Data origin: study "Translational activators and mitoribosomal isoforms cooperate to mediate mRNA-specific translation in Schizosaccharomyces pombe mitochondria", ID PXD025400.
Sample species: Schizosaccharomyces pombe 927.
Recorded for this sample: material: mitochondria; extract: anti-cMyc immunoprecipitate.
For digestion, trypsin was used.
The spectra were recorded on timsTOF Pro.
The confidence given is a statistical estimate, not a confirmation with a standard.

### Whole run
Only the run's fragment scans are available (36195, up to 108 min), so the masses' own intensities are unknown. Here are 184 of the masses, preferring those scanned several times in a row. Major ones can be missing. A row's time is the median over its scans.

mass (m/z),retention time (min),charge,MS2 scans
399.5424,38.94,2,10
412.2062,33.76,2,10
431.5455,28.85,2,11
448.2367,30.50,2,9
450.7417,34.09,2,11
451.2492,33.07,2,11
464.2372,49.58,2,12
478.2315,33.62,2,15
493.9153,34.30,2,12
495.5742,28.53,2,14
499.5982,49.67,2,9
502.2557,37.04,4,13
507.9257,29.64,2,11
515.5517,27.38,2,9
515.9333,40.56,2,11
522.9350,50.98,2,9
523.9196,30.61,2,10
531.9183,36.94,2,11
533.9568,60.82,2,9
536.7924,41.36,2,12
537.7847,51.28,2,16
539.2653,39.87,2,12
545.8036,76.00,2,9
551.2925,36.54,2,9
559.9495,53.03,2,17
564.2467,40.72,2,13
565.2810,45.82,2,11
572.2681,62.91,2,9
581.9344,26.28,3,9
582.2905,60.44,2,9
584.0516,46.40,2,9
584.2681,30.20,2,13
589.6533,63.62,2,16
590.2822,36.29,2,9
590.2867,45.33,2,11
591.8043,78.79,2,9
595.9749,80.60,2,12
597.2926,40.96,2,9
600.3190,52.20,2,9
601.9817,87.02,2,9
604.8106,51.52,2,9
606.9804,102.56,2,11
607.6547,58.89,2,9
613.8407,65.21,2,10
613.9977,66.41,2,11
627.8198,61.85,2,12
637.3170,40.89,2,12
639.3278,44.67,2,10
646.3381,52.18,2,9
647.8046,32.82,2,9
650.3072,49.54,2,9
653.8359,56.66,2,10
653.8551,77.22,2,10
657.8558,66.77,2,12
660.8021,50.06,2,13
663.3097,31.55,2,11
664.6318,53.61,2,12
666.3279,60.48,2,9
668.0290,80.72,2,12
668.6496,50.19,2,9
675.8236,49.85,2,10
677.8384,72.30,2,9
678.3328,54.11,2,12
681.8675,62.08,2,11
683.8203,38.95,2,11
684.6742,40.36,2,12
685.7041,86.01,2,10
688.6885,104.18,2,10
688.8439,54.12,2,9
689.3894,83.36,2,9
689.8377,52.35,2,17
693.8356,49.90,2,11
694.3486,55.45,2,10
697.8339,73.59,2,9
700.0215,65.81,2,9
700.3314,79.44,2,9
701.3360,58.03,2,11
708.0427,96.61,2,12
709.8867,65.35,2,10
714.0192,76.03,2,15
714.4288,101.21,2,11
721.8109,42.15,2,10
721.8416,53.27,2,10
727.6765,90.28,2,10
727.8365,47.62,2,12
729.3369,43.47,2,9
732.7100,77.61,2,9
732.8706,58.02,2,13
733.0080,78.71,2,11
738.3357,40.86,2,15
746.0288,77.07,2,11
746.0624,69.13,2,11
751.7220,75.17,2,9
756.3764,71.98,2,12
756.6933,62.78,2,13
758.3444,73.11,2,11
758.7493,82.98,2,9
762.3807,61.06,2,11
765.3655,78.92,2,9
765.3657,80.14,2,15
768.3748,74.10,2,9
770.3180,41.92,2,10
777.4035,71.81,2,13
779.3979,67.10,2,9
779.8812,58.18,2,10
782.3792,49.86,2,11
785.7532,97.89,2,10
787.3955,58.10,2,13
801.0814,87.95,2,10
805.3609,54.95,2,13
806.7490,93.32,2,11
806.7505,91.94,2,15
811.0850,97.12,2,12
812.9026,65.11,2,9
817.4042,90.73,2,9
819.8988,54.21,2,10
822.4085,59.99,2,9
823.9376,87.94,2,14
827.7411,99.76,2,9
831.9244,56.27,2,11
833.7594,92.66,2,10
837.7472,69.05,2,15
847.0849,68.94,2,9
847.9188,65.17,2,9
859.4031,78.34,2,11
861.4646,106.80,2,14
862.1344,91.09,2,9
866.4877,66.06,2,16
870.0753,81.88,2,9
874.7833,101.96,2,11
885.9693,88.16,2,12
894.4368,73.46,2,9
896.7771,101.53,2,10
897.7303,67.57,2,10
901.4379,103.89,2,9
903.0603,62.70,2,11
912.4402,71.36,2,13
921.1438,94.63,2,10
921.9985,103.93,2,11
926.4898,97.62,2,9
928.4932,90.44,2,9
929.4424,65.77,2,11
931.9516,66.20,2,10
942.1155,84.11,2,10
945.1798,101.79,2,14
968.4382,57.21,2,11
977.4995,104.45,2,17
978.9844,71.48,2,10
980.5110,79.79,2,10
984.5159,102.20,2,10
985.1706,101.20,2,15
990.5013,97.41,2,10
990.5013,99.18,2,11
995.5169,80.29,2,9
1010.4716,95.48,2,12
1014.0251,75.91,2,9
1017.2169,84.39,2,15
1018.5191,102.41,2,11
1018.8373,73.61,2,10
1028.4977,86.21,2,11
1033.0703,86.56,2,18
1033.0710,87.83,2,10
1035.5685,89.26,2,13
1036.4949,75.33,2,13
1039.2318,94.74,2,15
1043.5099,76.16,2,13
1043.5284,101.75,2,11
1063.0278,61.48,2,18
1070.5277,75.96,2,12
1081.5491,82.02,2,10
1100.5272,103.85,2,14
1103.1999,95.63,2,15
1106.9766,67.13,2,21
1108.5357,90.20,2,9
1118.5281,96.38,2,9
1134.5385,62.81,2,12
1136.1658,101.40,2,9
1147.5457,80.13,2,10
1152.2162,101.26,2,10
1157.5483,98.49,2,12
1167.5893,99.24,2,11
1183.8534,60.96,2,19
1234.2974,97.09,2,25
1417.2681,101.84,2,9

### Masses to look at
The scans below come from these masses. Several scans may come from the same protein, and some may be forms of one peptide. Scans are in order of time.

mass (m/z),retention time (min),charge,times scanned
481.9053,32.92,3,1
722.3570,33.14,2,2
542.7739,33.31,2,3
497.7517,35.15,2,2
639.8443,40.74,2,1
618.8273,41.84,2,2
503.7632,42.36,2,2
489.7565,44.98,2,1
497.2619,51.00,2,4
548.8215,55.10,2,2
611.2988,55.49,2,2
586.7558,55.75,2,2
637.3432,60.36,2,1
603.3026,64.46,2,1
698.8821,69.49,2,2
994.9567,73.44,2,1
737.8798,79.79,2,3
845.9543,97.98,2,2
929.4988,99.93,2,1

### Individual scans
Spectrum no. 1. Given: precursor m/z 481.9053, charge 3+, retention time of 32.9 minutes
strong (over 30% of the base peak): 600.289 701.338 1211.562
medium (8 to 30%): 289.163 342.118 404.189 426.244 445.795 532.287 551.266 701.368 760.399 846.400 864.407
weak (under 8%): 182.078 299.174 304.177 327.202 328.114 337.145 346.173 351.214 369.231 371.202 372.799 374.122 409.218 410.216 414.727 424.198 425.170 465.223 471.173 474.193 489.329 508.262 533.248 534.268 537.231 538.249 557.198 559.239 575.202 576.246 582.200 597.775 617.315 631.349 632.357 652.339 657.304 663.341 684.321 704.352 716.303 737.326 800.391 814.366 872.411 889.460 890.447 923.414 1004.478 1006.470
Best match: TIQPDEEVKDNR, 99%
Protein: Uncharacterized protein C18G6.12c (SPAC18G6.12c, Q10111)
Peak identities: [(289.16, "y2"), (404.19, "y3"), (532.29, "y4"), (631.35, "y5"), (760.40, "y6"), (1004.48, "y8"), (551.27, "y9++"), (684.32, "b6"), (872.41, "y7-NH3"), (1211.56, "y10-H2O"), (538.25, "b5-NH3"), (374.12, "int DEE"), (471.17, "int PDEE")]

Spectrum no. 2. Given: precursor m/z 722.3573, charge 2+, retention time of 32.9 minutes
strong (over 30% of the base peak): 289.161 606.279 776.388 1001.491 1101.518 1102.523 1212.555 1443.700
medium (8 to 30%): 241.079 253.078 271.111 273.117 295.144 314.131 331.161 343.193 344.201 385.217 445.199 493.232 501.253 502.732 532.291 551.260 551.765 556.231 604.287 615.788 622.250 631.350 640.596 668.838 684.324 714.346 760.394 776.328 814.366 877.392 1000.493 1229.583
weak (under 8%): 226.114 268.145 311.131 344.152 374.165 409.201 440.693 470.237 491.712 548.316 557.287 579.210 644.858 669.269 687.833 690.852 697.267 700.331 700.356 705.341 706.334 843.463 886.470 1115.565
The same neutral mass as scan 1, in a different charge state and at about the same time. The peaks in common include scan 1's b6, y2, y4, y5, y6 and y9++.
Best match: TIQPDEEVKDNR, 99%
Protein: Uncharacterized protein C18G6.12c (SPAC18G6.12c, Q10111)
Peak identities: [(289.16, "y2"), (532.29, "y4"), (631.35, "y5"), (760.39, "y6"), (502.73, "y8++"), (1101.52, "y9"), (551.26, "y9++"), (1229.58, "y10"), (343.19, "b3"), (684.32, "b6"), (1212.56, "y10-NH3"), (606.28, "y10-H2O++"), (1443.70, "p"), (551.77, "y9++ iso1"), (1102.52, "y9 iso1")]

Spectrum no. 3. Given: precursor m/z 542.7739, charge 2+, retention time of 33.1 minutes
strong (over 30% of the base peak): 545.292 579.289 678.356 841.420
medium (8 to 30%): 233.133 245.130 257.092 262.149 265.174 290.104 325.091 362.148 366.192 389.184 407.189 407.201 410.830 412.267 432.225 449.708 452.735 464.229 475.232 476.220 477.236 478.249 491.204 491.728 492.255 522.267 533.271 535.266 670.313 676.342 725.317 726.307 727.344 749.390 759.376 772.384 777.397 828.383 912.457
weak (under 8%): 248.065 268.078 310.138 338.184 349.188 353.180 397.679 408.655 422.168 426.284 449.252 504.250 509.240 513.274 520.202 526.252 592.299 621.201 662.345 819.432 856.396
Best match: DKYVSGPYR, 99%
Protein: Uncharacterized protein C18G6.12c (SPAC18G6.12c, Q10111)
Peak identities: [(338.18, "y2"), (492.26, "y4"), (579.29, "y5"), (678.36, "y6"), (841.42, "y7"), (407.19, "b3"), (475.23, "y4-NH3"), (389.18, "b3-H2O")]

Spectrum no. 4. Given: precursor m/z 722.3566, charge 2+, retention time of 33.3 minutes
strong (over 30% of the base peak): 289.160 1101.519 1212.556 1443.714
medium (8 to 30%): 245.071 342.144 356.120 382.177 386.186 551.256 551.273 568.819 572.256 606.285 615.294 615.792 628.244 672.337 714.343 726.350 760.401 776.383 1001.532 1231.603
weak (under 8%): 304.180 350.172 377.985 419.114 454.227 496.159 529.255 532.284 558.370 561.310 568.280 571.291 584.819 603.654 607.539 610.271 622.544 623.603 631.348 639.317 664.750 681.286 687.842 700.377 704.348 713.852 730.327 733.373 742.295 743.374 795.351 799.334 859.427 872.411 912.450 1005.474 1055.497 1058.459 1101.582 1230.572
Same precursor as scan 2 and at about the same time. Shared peaks include scan 2's y2, y4, y5, y6, y9 and y9++.
Best match: TIQPDEEVKDNR, 99%
Protein: Uncharacterized protein C18G6.12c (SPAC18G6.12c, Q10111)
Peak identities: [(289.16, "y2"), (532.28, "y4"), (631.35, "y5"), (760.40, "y6"), (1101.52, "y9"), (551.26, "y9++"), (615.29, "y10++"), (386.19, "y3-H2O"), (743.37, "y6-NH3"), (872.41, "y7-NH3"), (1212.56, "y10-NH3"), (606.29, "y10-H2O++"), (795.35, "b7-H2O"), (713.85, "p-NH3++"), (1443.71, "p"), (454.23, "int IQPD")]

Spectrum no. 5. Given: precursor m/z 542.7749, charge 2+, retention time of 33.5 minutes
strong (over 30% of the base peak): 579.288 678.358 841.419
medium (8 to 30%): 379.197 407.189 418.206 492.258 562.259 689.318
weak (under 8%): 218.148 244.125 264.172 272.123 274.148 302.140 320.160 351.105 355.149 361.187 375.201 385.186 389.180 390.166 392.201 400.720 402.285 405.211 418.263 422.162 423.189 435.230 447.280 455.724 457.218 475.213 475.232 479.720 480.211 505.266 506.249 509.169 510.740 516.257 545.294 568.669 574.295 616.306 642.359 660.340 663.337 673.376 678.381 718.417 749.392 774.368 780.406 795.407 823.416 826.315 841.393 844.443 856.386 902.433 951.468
Same precursor as scan 3 and at about the same time. Shared peaks include scan 3's b3, y4, y5, y6 and y7.
Best match: DKYVSGPYR, 99%
Protein: Uncharacterized protein C18G6.12c (SPAC18G6.12c, Q10111)
Peak identities: [(435.23, "y3"), (492.26, "y4"), (579.29, "y5"), (678.36, "y6"), (841.42, "y7"), (244.13, "b2"), (407.19, "b3"), (455.72, "b8++"), (418.21, "y3-NH3"), (475.23, "y4-NH3"), (562.26, "y5-NH3"), (660.34, "y6-H2O"), (823.42, "y7-H2O"), (389.18, "b3-H2O"), (390.17, "b3-NH3"), (379.20, "a3")]

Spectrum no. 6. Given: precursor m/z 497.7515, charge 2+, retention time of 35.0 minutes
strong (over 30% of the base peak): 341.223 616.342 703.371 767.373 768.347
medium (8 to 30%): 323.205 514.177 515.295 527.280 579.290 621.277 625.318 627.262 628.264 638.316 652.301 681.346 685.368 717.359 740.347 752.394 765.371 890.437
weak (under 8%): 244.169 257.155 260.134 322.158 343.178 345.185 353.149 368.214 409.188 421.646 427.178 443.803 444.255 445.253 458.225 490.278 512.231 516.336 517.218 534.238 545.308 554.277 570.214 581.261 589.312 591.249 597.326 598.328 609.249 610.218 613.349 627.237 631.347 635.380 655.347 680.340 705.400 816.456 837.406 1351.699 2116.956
Best match: NLSTAVSM(ox)R, 90%
Protein: ATP-dependent zinc metalloprotease YME1 homolog (SPCC965.04c, O59824)
Peak identities: [(322.16, "y2"), (409.19, "y3"), (579.29, "y5"), (680.34, "y6"), (767.37, "y7"), (444.26, "y4-CH4SO"), (515.30, "y5-CH4SO"), (616.34, "y6-CH4SO"), (703.37, "y7-CH4SO"), (816.46, "y8-CH4SO"), (655.35, "b7-H2O")]

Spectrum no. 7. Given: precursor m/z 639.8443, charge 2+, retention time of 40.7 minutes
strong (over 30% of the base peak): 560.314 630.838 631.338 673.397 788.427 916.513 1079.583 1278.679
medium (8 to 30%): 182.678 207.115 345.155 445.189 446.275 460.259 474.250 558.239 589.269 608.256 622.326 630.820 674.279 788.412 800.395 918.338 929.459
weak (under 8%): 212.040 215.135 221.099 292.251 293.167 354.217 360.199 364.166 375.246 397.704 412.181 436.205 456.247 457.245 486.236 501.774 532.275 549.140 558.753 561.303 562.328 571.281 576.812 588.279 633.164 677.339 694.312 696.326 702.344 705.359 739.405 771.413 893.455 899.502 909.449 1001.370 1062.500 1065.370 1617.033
Best match: QAYKDLNASLR, 99%
Protein: Uncharacterized protein C18G6.12c (SPAC18G6.12c, Q10111)
Peak identities: [(446.28, "y4"), (560.31, "y5"), (673.40, "y6"), (788.43, "y7"), (916.51, "y8"), (1079.58, "y9"), (899.50, "y8-NH3"), (345.16, "b3-H2O"), (588.28, "b5-H2O"), (589.27, "b5-NH3"), (702.34, "b6-NH3"), (630.84, "p-H2O++"), (631.34, "p-NH3++"), (1278.68, "p")]

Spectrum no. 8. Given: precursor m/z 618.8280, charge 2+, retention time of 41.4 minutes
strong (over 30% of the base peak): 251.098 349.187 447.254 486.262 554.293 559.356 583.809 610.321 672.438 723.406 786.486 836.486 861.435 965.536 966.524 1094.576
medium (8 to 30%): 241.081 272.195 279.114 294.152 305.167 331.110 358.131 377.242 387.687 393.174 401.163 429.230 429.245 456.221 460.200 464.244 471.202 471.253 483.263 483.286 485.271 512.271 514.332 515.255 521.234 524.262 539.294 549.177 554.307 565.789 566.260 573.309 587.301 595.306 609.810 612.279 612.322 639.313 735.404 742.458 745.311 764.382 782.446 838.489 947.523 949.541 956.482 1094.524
Best match: AAEELLYGKDK, 99%
Protein: ATP-dependent zinc metalloprotease YME1 homolog (SPCC965.04c, O59824)
Peak identities: [(447.25, "y4"), (610.32, "y5"), (723.41, "y6"), (836.49, "y7"), (965.54, "y8"), (483.26, "y8++"), (1094.58, "y9"), (401.16, "b4"), (429.25, "y4-H2O"), (947.52, "y8-H2O"), (609.81, "p-H2O++"), (349.19, "int YGK")]

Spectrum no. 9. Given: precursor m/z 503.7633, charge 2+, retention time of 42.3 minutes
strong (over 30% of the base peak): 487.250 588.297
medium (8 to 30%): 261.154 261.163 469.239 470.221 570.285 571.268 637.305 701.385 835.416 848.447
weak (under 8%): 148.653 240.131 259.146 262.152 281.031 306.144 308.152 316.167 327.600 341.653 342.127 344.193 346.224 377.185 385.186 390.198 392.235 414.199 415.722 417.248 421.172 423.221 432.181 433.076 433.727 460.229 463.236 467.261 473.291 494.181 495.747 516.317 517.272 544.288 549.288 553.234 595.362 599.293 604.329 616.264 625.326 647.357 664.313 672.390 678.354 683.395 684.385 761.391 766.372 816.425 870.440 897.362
Best match: SAFITPENK, 99%
Protein: ATP-dependent zinc metalloprotease YME1 homolog (SPCC965.04c, O59824)
Peak identities: [(261.15, "y2"), (390.20, "y3"), (487.25, "y4"), (588.30, "y5"), (701.39, "y6"), (848.45, "y7"), (306.14, "b3"), (469.24, "y4-H2O"), (470.22, "y4-NH3"), (570.29, "y5-H2O"), (571.27, "y5-NH3"), (415.72, "y7-H2O++")]

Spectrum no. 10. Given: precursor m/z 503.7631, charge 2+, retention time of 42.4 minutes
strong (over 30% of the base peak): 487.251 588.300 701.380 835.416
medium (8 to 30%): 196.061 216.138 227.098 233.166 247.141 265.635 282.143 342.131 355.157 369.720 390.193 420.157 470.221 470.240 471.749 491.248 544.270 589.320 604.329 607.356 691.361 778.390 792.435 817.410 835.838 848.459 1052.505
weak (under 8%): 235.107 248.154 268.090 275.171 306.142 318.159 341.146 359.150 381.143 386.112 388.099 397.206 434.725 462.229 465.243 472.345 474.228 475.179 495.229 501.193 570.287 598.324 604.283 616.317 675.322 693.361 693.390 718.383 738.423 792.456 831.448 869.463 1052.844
The same precursor as scan 9 and at about the same time. Shared peaks include scan 9's b3, y3, y4, y5, y6 and y7.
Best match: SAFITPENK, 99%
Protein: ATP-dependent zinc metalloprotease YME1 homolog (SPCC965.04c, O59824)
Peak identities: [(390.19, "y3"), (487.25, "y4"), (588.30, "y5"), (701.38, "y6"), (848.46, "y7"), (306.14, "b3"), (470.22, "y4-NH3"), (570.29, "y5-H2O"), (341.15, "int PEN")]
Apparently also in the isolation window: GLGSSLTDGAK, charge 2, m/z 503.26; its peaks: y3 275.17, y5 491.25, y6 604.33, y7 691.36, y8 778.39, y9 835.42

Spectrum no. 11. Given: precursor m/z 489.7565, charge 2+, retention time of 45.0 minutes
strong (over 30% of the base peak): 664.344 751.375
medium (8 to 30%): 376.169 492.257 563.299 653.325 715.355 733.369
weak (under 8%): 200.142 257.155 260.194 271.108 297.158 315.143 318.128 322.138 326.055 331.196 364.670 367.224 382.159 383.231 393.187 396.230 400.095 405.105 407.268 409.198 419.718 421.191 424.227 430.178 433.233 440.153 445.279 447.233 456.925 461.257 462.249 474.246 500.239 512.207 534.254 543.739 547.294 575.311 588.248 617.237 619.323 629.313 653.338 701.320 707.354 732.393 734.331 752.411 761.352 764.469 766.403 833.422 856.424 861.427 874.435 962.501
Against scan 6, the neutral mass is about 15.99 Da lighter. Shifted by that mass: scan 6's y3 to 393.19, y5 to 563.30, y6 to 664.34, y7 to 751.38.
Best match: NLSTAVSMR, 99%
Protein: ATP-dependent zinc metalloprotease YME1 homolog (SPCC965.04c, O59824)
Peak identities: [(393.19, "y3"), (492.26, "y4"), (563.30, "y5"), (664.34, "y6"), (751.38, "y7"), (376.17, "y3-NH3"), (474.25, "y4-H2O"), (733.37, "y7-H2O"), (424.23, "y8-NH3++"), (297.16, "b3-H2O"), (200.14, "a2")]

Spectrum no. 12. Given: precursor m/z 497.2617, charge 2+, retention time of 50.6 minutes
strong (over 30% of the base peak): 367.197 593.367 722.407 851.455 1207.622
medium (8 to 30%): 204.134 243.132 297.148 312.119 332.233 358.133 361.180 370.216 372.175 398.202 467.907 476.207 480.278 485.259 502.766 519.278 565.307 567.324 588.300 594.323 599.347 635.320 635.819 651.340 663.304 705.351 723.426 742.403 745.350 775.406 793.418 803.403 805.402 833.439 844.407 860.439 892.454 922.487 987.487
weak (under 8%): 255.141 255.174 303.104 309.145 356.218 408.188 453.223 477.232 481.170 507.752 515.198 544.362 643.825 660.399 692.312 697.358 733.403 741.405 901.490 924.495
Relative to scan 8, this peptide measures about 243.13 Da lighter. Moved by the same mass: that scan's y5 to 367.20 (y3 here), y6 to 480.28 (y4 here), y7 to 593.37 (y5 here), y8 to 722.41 (y6 here), y9 to 851.46 (y7 here).
Best match: AAEELLYGK, 90%
Protein: ATP-dependent zinc metalloprotease YME1 homolog (SPCC965.04c, O59824)
Peak identities: [(204.13, "y2"), (367.20, "y3"), (480.28, "y4"), (593.37, "y5"), (722.41, "y6"), (851.46, "y7"), (922.49, "y8"), (833.44, "y7-H2O"), (356.22, "int ELL"), (372.18, "int EEL"), (485.26, "int EELL"), (519.28, "int ELLY")]

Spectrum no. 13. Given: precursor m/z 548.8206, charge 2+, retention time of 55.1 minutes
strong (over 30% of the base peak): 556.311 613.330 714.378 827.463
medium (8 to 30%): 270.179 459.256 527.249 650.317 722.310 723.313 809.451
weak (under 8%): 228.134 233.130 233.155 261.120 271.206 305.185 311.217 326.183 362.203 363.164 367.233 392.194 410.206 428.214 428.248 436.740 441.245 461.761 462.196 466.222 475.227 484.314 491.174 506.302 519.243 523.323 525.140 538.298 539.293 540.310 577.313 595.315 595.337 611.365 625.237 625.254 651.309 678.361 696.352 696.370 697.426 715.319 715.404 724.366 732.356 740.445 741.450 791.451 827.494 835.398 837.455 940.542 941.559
Best match: GVLLTGPPGTGK, 99%
Protein: ATP-dependent zinc metalloprotease YME1 homolog (SPCC965.04c, O59824)
Peak identities: [(305.19, "y3"), (362.20, "y4"), (459.26, "y5"), (556.31, "y6"), (613.33, "y7"), (714.38, "y8"), (827.46, "y9"), (940.54, "y10"), (270.18, "b3"), (484.31, "b5"), (441.25, "y5-H2O"), (538.30, "y6-H2O"), (539.29, "y6-NH3"), (595.32, "y7-H2O"), (696.37, "y8-H2O"), (809.45, "y9-H2O"), (523.32, "b6-H2O"), (540.31, "p-NH3++"), (410.21, "int PPGTG")]
Apparently also in the isolation window: YPIPYDDGR, charge 2, m/z 548.26; its peaks: y4 462.20, y5 625.25, y6 722.31, y7 835.40

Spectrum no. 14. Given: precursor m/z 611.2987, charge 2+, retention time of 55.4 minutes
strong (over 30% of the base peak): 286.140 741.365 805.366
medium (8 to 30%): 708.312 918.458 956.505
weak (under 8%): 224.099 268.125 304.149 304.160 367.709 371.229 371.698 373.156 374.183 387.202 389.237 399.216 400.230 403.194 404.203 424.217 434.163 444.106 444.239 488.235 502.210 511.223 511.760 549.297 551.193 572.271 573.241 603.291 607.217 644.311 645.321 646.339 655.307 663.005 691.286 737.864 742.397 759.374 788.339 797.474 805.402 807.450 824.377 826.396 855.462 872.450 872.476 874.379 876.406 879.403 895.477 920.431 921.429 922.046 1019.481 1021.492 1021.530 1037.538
Best match: TTTIPAWM(ox)ER, 99%
Protein: Uncharacterized protein C18G6.12c (SPAC18G6.12c, Q10111)
Peak identities: [(304.16, "y2"), (708.31, "y5"), (805.37, "y6"), (403.19, "y6++"), (918.46, "y7"), (1019.48, "y8"), (304.15, "b3"), (434.16, "y3-NH3"), (644.31, "y5-CH4SO"), (691.29, "y5-NH3"), (741.37, "y6-CH4SO"), (788.34, "y6-NH3"), (286.14, "b3-H2O"), (399.22, "b4-H2O"), (502.21, "int PAWM(ox)")]

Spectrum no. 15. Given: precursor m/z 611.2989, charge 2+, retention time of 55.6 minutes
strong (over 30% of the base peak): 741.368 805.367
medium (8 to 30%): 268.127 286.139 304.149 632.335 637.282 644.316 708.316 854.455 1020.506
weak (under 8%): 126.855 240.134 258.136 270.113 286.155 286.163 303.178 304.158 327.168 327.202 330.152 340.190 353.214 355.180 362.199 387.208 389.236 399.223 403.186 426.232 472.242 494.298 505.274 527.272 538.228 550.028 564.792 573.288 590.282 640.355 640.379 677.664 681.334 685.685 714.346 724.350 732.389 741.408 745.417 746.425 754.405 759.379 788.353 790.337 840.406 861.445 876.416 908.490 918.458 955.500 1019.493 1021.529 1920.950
Same precursor as scan 14 and at about the same time. Shared peaks include that scan's b3, y2, y5, y6, y6++, y7 and y8.
Best match: TTTIPAWM(ox)ER, 99%
Protein: Uncharacterized protein C18G6.12c (SPAC18G6.12c, Q10111)
Peak identities: [(304.16, "y2"), (637.28, "y4"), (708.32, "y5"), (805.37, "y6"), (403.19, "y6++"), (918.46, "y7"), (1019.49, "y8"), (304.15, "b3"), (286.16, "y2-H2O"), (644.32, "y5-CH4SO"), (741.37, "y6-CH4SO"), (788.35, "y6-NH3"), (854.46, "y7-CH4SO"), (955.50, "y8-CH4SO"), (286.14, "b3-H2O"), (399.22, "b4-H2O")]

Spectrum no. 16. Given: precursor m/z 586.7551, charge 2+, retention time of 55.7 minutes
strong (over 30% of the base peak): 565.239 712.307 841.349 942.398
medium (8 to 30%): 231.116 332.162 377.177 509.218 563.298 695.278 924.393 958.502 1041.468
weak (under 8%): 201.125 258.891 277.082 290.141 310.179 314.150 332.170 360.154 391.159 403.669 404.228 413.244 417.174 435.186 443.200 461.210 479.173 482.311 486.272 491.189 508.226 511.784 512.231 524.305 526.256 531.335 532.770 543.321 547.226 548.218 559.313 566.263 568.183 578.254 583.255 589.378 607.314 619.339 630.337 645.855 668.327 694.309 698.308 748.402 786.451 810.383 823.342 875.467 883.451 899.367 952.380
Best match: MVTEFGMSDR, 99%
Protein: ATP-dependent zinc metalloprotease YME1 homolog (SPCC965.04c, O59824)
Peak identities: [(377.18, "y3"), (565.24, "y5"), (712.31, "y6"), (841.35, "y7"), (942.40, "y8"), (1041.47, "y9"), (231.12, "b2"), (332.16, "b3"), (461.21, "b4"), (360.15, "y3-NH3"), (491.19, "y4-NH3"), (547.23, "y5-H2O"), (548.22, "y5-NH3"), (695.28, "y6-NH3"), (823.34, "y7-H2O"), (924.39, "y8-H2O"), (512.23, "y9-H2O++"), (314.15, "b3-H2O"), (443.20, "b4-H2O"), (435.19, "int TEFG")]

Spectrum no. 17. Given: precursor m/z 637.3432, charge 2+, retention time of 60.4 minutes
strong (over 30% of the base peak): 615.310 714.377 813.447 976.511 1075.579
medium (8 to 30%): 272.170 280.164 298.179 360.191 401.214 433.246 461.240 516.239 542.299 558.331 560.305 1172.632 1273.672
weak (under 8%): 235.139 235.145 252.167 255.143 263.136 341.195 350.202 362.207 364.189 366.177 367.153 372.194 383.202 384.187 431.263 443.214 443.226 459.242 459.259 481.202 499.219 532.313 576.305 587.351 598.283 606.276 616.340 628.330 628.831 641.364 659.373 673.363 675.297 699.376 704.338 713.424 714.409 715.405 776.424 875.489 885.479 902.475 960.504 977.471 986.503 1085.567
Best match: TPVYVVVDEPR, 99%
Protein: ATP-dependent zinc metalloprotease YME1 homolog (SPCC965.04c, O59824)
Peak identities: [(272.17, "y2"), (401.21, "y3"), (516.24, "y4"), (615.31, "y5"), (714.38, "y6"), (813.45, "y7"), (976.51, "y8"), (1075.58, "y9"), (1172.63, "y10"), (298.18, "b3"), (461.24, "b4"), (560.31, "b5"), (659.37, "b6"), (255.14, "y2-NH3"), (383.20, "y3-H2O"), (384.19, "y3-NH3"), (499.22, "y4-NH3"), (598.28, "y5-NH3"), (280.16, "b3-H2O"), (443.23, "b4-H2O"), (542.30, "b5-H2O"), (641.36, "b6-H2O"), (433.25, "a4"), (532.31, "a5"), (628.83, "p-NH3++"), (1273.67, "p"), (360.19, "int PVY"), (362.21, "int VYV"), (443.21, "int VVDE"), (459.26, "int PVYV"), (558.33, "int PVYVV")]

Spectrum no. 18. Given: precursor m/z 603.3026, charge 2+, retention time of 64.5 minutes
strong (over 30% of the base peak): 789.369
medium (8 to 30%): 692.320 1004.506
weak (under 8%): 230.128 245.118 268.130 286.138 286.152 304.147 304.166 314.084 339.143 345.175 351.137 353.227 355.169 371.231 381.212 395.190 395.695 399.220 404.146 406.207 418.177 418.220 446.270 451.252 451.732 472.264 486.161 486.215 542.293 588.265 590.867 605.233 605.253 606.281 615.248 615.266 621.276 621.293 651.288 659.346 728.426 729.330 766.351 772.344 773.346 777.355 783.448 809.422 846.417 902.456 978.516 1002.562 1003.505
Relative to scan 14, the neutral mass is about 15.99 Da lighter. Recurring here: scan 14's b3 and y2. Shifted by that mass, divided by the ion's charge: that scan's y5 to 692.32, y6 to 789.37, y6++ to 395.19, y8 to 1003.51.
Best match: TTTIPAWMER, 99%
Protein: Uncharacterized protein C18G6.12c (SPAC18G6.12c, Q10111)
Peak identities: [(304.17, "y2"), (621.28, "y4"), (692.32, "y5"), (789.37, "y6"), (395.19, "y6++"), (451.73, "y7++"), (1003.51, "y8"), (304.15, "b3"), (902.46, "b8"), (286.15, "y2-H2O"), (418.18, "y3-NH3"), (772.34, "y6-NH3"), (286.14, "b3-H2O"), (399.22, "b4-H2O"), (486.22, "int PAWM")]

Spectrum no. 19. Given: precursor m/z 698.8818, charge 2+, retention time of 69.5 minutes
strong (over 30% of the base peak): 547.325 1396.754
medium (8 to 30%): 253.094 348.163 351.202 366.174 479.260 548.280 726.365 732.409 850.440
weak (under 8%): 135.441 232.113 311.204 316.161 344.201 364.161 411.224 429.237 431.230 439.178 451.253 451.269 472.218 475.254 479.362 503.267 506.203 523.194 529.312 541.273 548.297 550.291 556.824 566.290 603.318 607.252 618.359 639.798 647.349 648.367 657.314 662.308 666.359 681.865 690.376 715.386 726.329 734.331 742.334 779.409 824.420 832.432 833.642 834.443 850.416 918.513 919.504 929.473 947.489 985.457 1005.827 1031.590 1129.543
Best match: HDLISVNAPVFGK, 99%
Protein: Uncharacterized protein C18G6.12c (SPAC18G6.12c, Q10111)
Peak identities: [(351.20, "y3"), (547.33, "y5"), (618.36, "y6"), (732.41, "y7"), (918.51, "y9"), (1031.59, "y10"), (253.09, "b2"), (366.17, "b3"), (479.26, "b4"), (566.29, "b5"), (779.41, "b7"), (850.44, "b8"), (947.49, "b9"), (715.39, "y7-NH3"), (348.16, "b3-H2O"), (548.28, "b5-H2O"), (647.35, "b6-H2O"), (832.43, "b8-H2O"), (929.47, "b9-H2O"), (451.27, "a4"), (919.50, "a9"), (690.38, "p-NH3++"), (1396.75, "p"), (429.24, "int DLIS")]

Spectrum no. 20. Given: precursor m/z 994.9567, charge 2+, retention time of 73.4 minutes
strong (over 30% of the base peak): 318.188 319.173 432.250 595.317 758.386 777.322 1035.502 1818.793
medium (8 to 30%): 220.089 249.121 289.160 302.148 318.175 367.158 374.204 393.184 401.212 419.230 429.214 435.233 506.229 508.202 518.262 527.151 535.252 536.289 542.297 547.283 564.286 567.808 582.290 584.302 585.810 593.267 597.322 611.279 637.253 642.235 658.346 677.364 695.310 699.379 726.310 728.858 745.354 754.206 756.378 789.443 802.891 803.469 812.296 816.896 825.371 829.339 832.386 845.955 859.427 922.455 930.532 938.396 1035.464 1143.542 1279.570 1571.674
Best match: VAFTYQDENYYYISGR, 99%
Protein: Uncharacterized protein C18G6.12c (SPAC18G6.12c, Q10111)
Peak identities: [(319.17, "y3"), (432.25, "y4"), (595.32, "y5"), (758.39, "y6"), (1035.50, "y8"), (1279.57, "y10"), (1818.79, "y14"), (318.18, "b3"), (419.23, "b4"), (582.29, "b5"), (825.37, "b7"), (302.15, "y3-NH3"), (695.31, "y11-H2O++"), (777.32, "y12-NH3++"), (401.21, "b4-H2O"), (564.29, "b5-H2O"), (249.12, "int FT"), (508.20, "int TYQD")]

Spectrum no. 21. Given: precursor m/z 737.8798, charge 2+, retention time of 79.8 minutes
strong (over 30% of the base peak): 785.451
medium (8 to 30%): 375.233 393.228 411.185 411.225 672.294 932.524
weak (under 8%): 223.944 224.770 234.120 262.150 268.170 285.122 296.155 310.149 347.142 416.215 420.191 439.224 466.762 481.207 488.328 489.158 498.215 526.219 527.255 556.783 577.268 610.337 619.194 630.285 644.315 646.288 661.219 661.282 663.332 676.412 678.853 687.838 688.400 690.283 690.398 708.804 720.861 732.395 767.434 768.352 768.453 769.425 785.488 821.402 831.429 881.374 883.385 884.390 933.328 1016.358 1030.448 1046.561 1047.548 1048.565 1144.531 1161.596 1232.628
Best match: ELADNFPEAIISR, 99%
Protein: ATP-dependent zinc metalloprotease YME1 homolog (SPCC965.04c, O59824)
Peak identities: [(262.15, "y2"), (375.23, "y3"), (488.33, "y4"), (688.40, "y6"), (785.45, "y7"), (393.23, "y7++"), (932.52, "y8"), (466.76, "y8++"), (1046.56, "y9"), (1161.60, "y10"), (1232.63, "y11"), (767.43, "y7-H2O"), (296.16, "b3-H2O"), (411.19, "b4-H2O"), (526.22, "b5-NH3"), (672.29, "b6-H2O"), (411.23, "int PEAI")]

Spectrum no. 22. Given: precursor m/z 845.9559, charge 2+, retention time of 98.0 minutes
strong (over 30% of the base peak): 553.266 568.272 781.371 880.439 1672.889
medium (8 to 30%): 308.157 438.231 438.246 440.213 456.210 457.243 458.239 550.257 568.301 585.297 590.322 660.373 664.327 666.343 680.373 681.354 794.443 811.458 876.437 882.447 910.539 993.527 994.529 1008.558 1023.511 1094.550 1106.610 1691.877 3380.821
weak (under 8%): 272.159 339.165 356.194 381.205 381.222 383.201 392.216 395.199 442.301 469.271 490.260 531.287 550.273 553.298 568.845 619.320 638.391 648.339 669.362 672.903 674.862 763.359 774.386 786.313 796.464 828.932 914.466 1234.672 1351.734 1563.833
Best match: QTLNQLLVDLDGFSK, 99%
Protein: ATP-dependent zinc metalloprotease YME1 homolog (SPCC965.04c, O59824)
Peak identities: [(438.23, "y4"), (553.27, "y5"), (666.34, "y6"), (781.37, "y7"), (880.44, "y8"), (993.53, "y9"), (1106.61, "y10"), (1234.67, "y11"), (674.86, "y12++"), (457.24, "b4"), (585.30, "b5"), (811.46, "b7"), (910.54, "b8"), (648.34, "y6-H2O"), (763.36, "y7-H2O"), (440.21, "b4-NH3"), (568.27, "b5-NH3"), (680.37, "b6-H2O"), (681.35, "b6-NH3"), (794.44, "b7-NH3"), (356.19, "int LNQ"), (994.53, "y9 iso1")]

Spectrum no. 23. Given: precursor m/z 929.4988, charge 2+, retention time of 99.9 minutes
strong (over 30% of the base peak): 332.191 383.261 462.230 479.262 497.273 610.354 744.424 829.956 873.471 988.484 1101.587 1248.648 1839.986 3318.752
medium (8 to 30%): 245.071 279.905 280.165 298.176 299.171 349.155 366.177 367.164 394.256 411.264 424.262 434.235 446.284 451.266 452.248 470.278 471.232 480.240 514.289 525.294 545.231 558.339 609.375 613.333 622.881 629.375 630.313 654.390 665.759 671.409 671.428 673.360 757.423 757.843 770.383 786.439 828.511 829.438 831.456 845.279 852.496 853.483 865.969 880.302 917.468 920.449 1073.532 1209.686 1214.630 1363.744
Best match: QAPSIIFIDELDAIGQK, 99%
Protein: ATP-dependent zinc metalloprotease YME1 homolog (SPCC965.04c, O59824)
Peak identities: [(332.19, "y3"), (744.42, "y7"), (873.47, "y8"), (988.48, "y9"), (1101.59, "y10"), (1248.65, "y11"), (829.96, "y15++"), (497.27, "b5"), (610.35, "b6"), (757.42, "b7"), (613.33, "y6-H2O"), (366.18, "b4-H2O"), (367.16, "b4-NH3"), (479.26, "b5-H2O"), (480.24, "b5-NH3"), (852.50, "b8-H2O"), (853.48, "b8-NH3"), (280.17, "int PSI-H2O"), (298.18, "int PSI"), (299.17, "int IGQ"), (671.41, "int PSIIFI")]

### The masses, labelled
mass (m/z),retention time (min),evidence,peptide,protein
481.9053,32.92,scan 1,TIQPDEEVKDNR,SPAC18G6.12c
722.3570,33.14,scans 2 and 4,TIQPDEEVKDNR,SPAC18G6.12c
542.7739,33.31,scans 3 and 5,DKYVSGPYR,SPAC18G6.12c
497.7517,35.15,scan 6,NLSTAVSM(ox)R,SPCC965.04c
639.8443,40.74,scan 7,QAYKDLNASLR,SPAC18G6.12c
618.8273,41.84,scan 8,AAEELLYGKDK,SPCC965.04c
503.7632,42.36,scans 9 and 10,SAFITPENK,SPCC965.04c
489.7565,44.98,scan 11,NLSTAVSMR,SPCC965.04c
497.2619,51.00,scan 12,AAEELLYGK,SPCC965.04c
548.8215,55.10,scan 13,GVLLTGPPGTGK,SPCC965.04c
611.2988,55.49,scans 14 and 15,TTTIPAWM(ox)ER,SPAC18G6.12c
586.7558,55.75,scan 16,MVTEFGMSDR,SPCC965.04c
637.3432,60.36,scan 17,TPVYVVVDEPR,SPCC965.04c
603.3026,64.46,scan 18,TTTIPAWMER,SPAC18G6.12c
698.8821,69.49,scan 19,HDLISVNAPVFGK,SPAC18G6.12c
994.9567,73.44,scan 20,VAFTYQDENYYYISGR,SPAC18G6.12c
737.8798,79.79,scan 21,ELADNFPEAIISR,SPCC965.04c
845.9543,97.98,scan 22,QTLNQLLVDLDGFSK,SPCC965.04c
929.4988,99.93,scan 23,QAPSIIFIDELDAIGQK,SPCC965.04c

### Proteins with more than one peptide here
- Scans 1, 2, 3, 4, 5, 7, 14, 15, 18, 19 and 20: 6 peptides of Uncharacterized protein C18G6.12c (SPAC18G6.12c, Q10111). These scans cover residues 24-36, 171-182, 208-217, 241-249, 251-266 and 284-294 of its 309 residues.
- Scans 6, 8, 9, 10, 11, 12, 13, 16, 17, 21, 22 and 23: 10 peptides of ATP-dependent zinc metalloprotease YME1 homolog (SPCC965.04c, O59824). These scans cover residues 80-92, 200-210, 302-313, 358-374, 385-399, 491-499, 516-524, 590-600 and 619-628 of its 709 residues.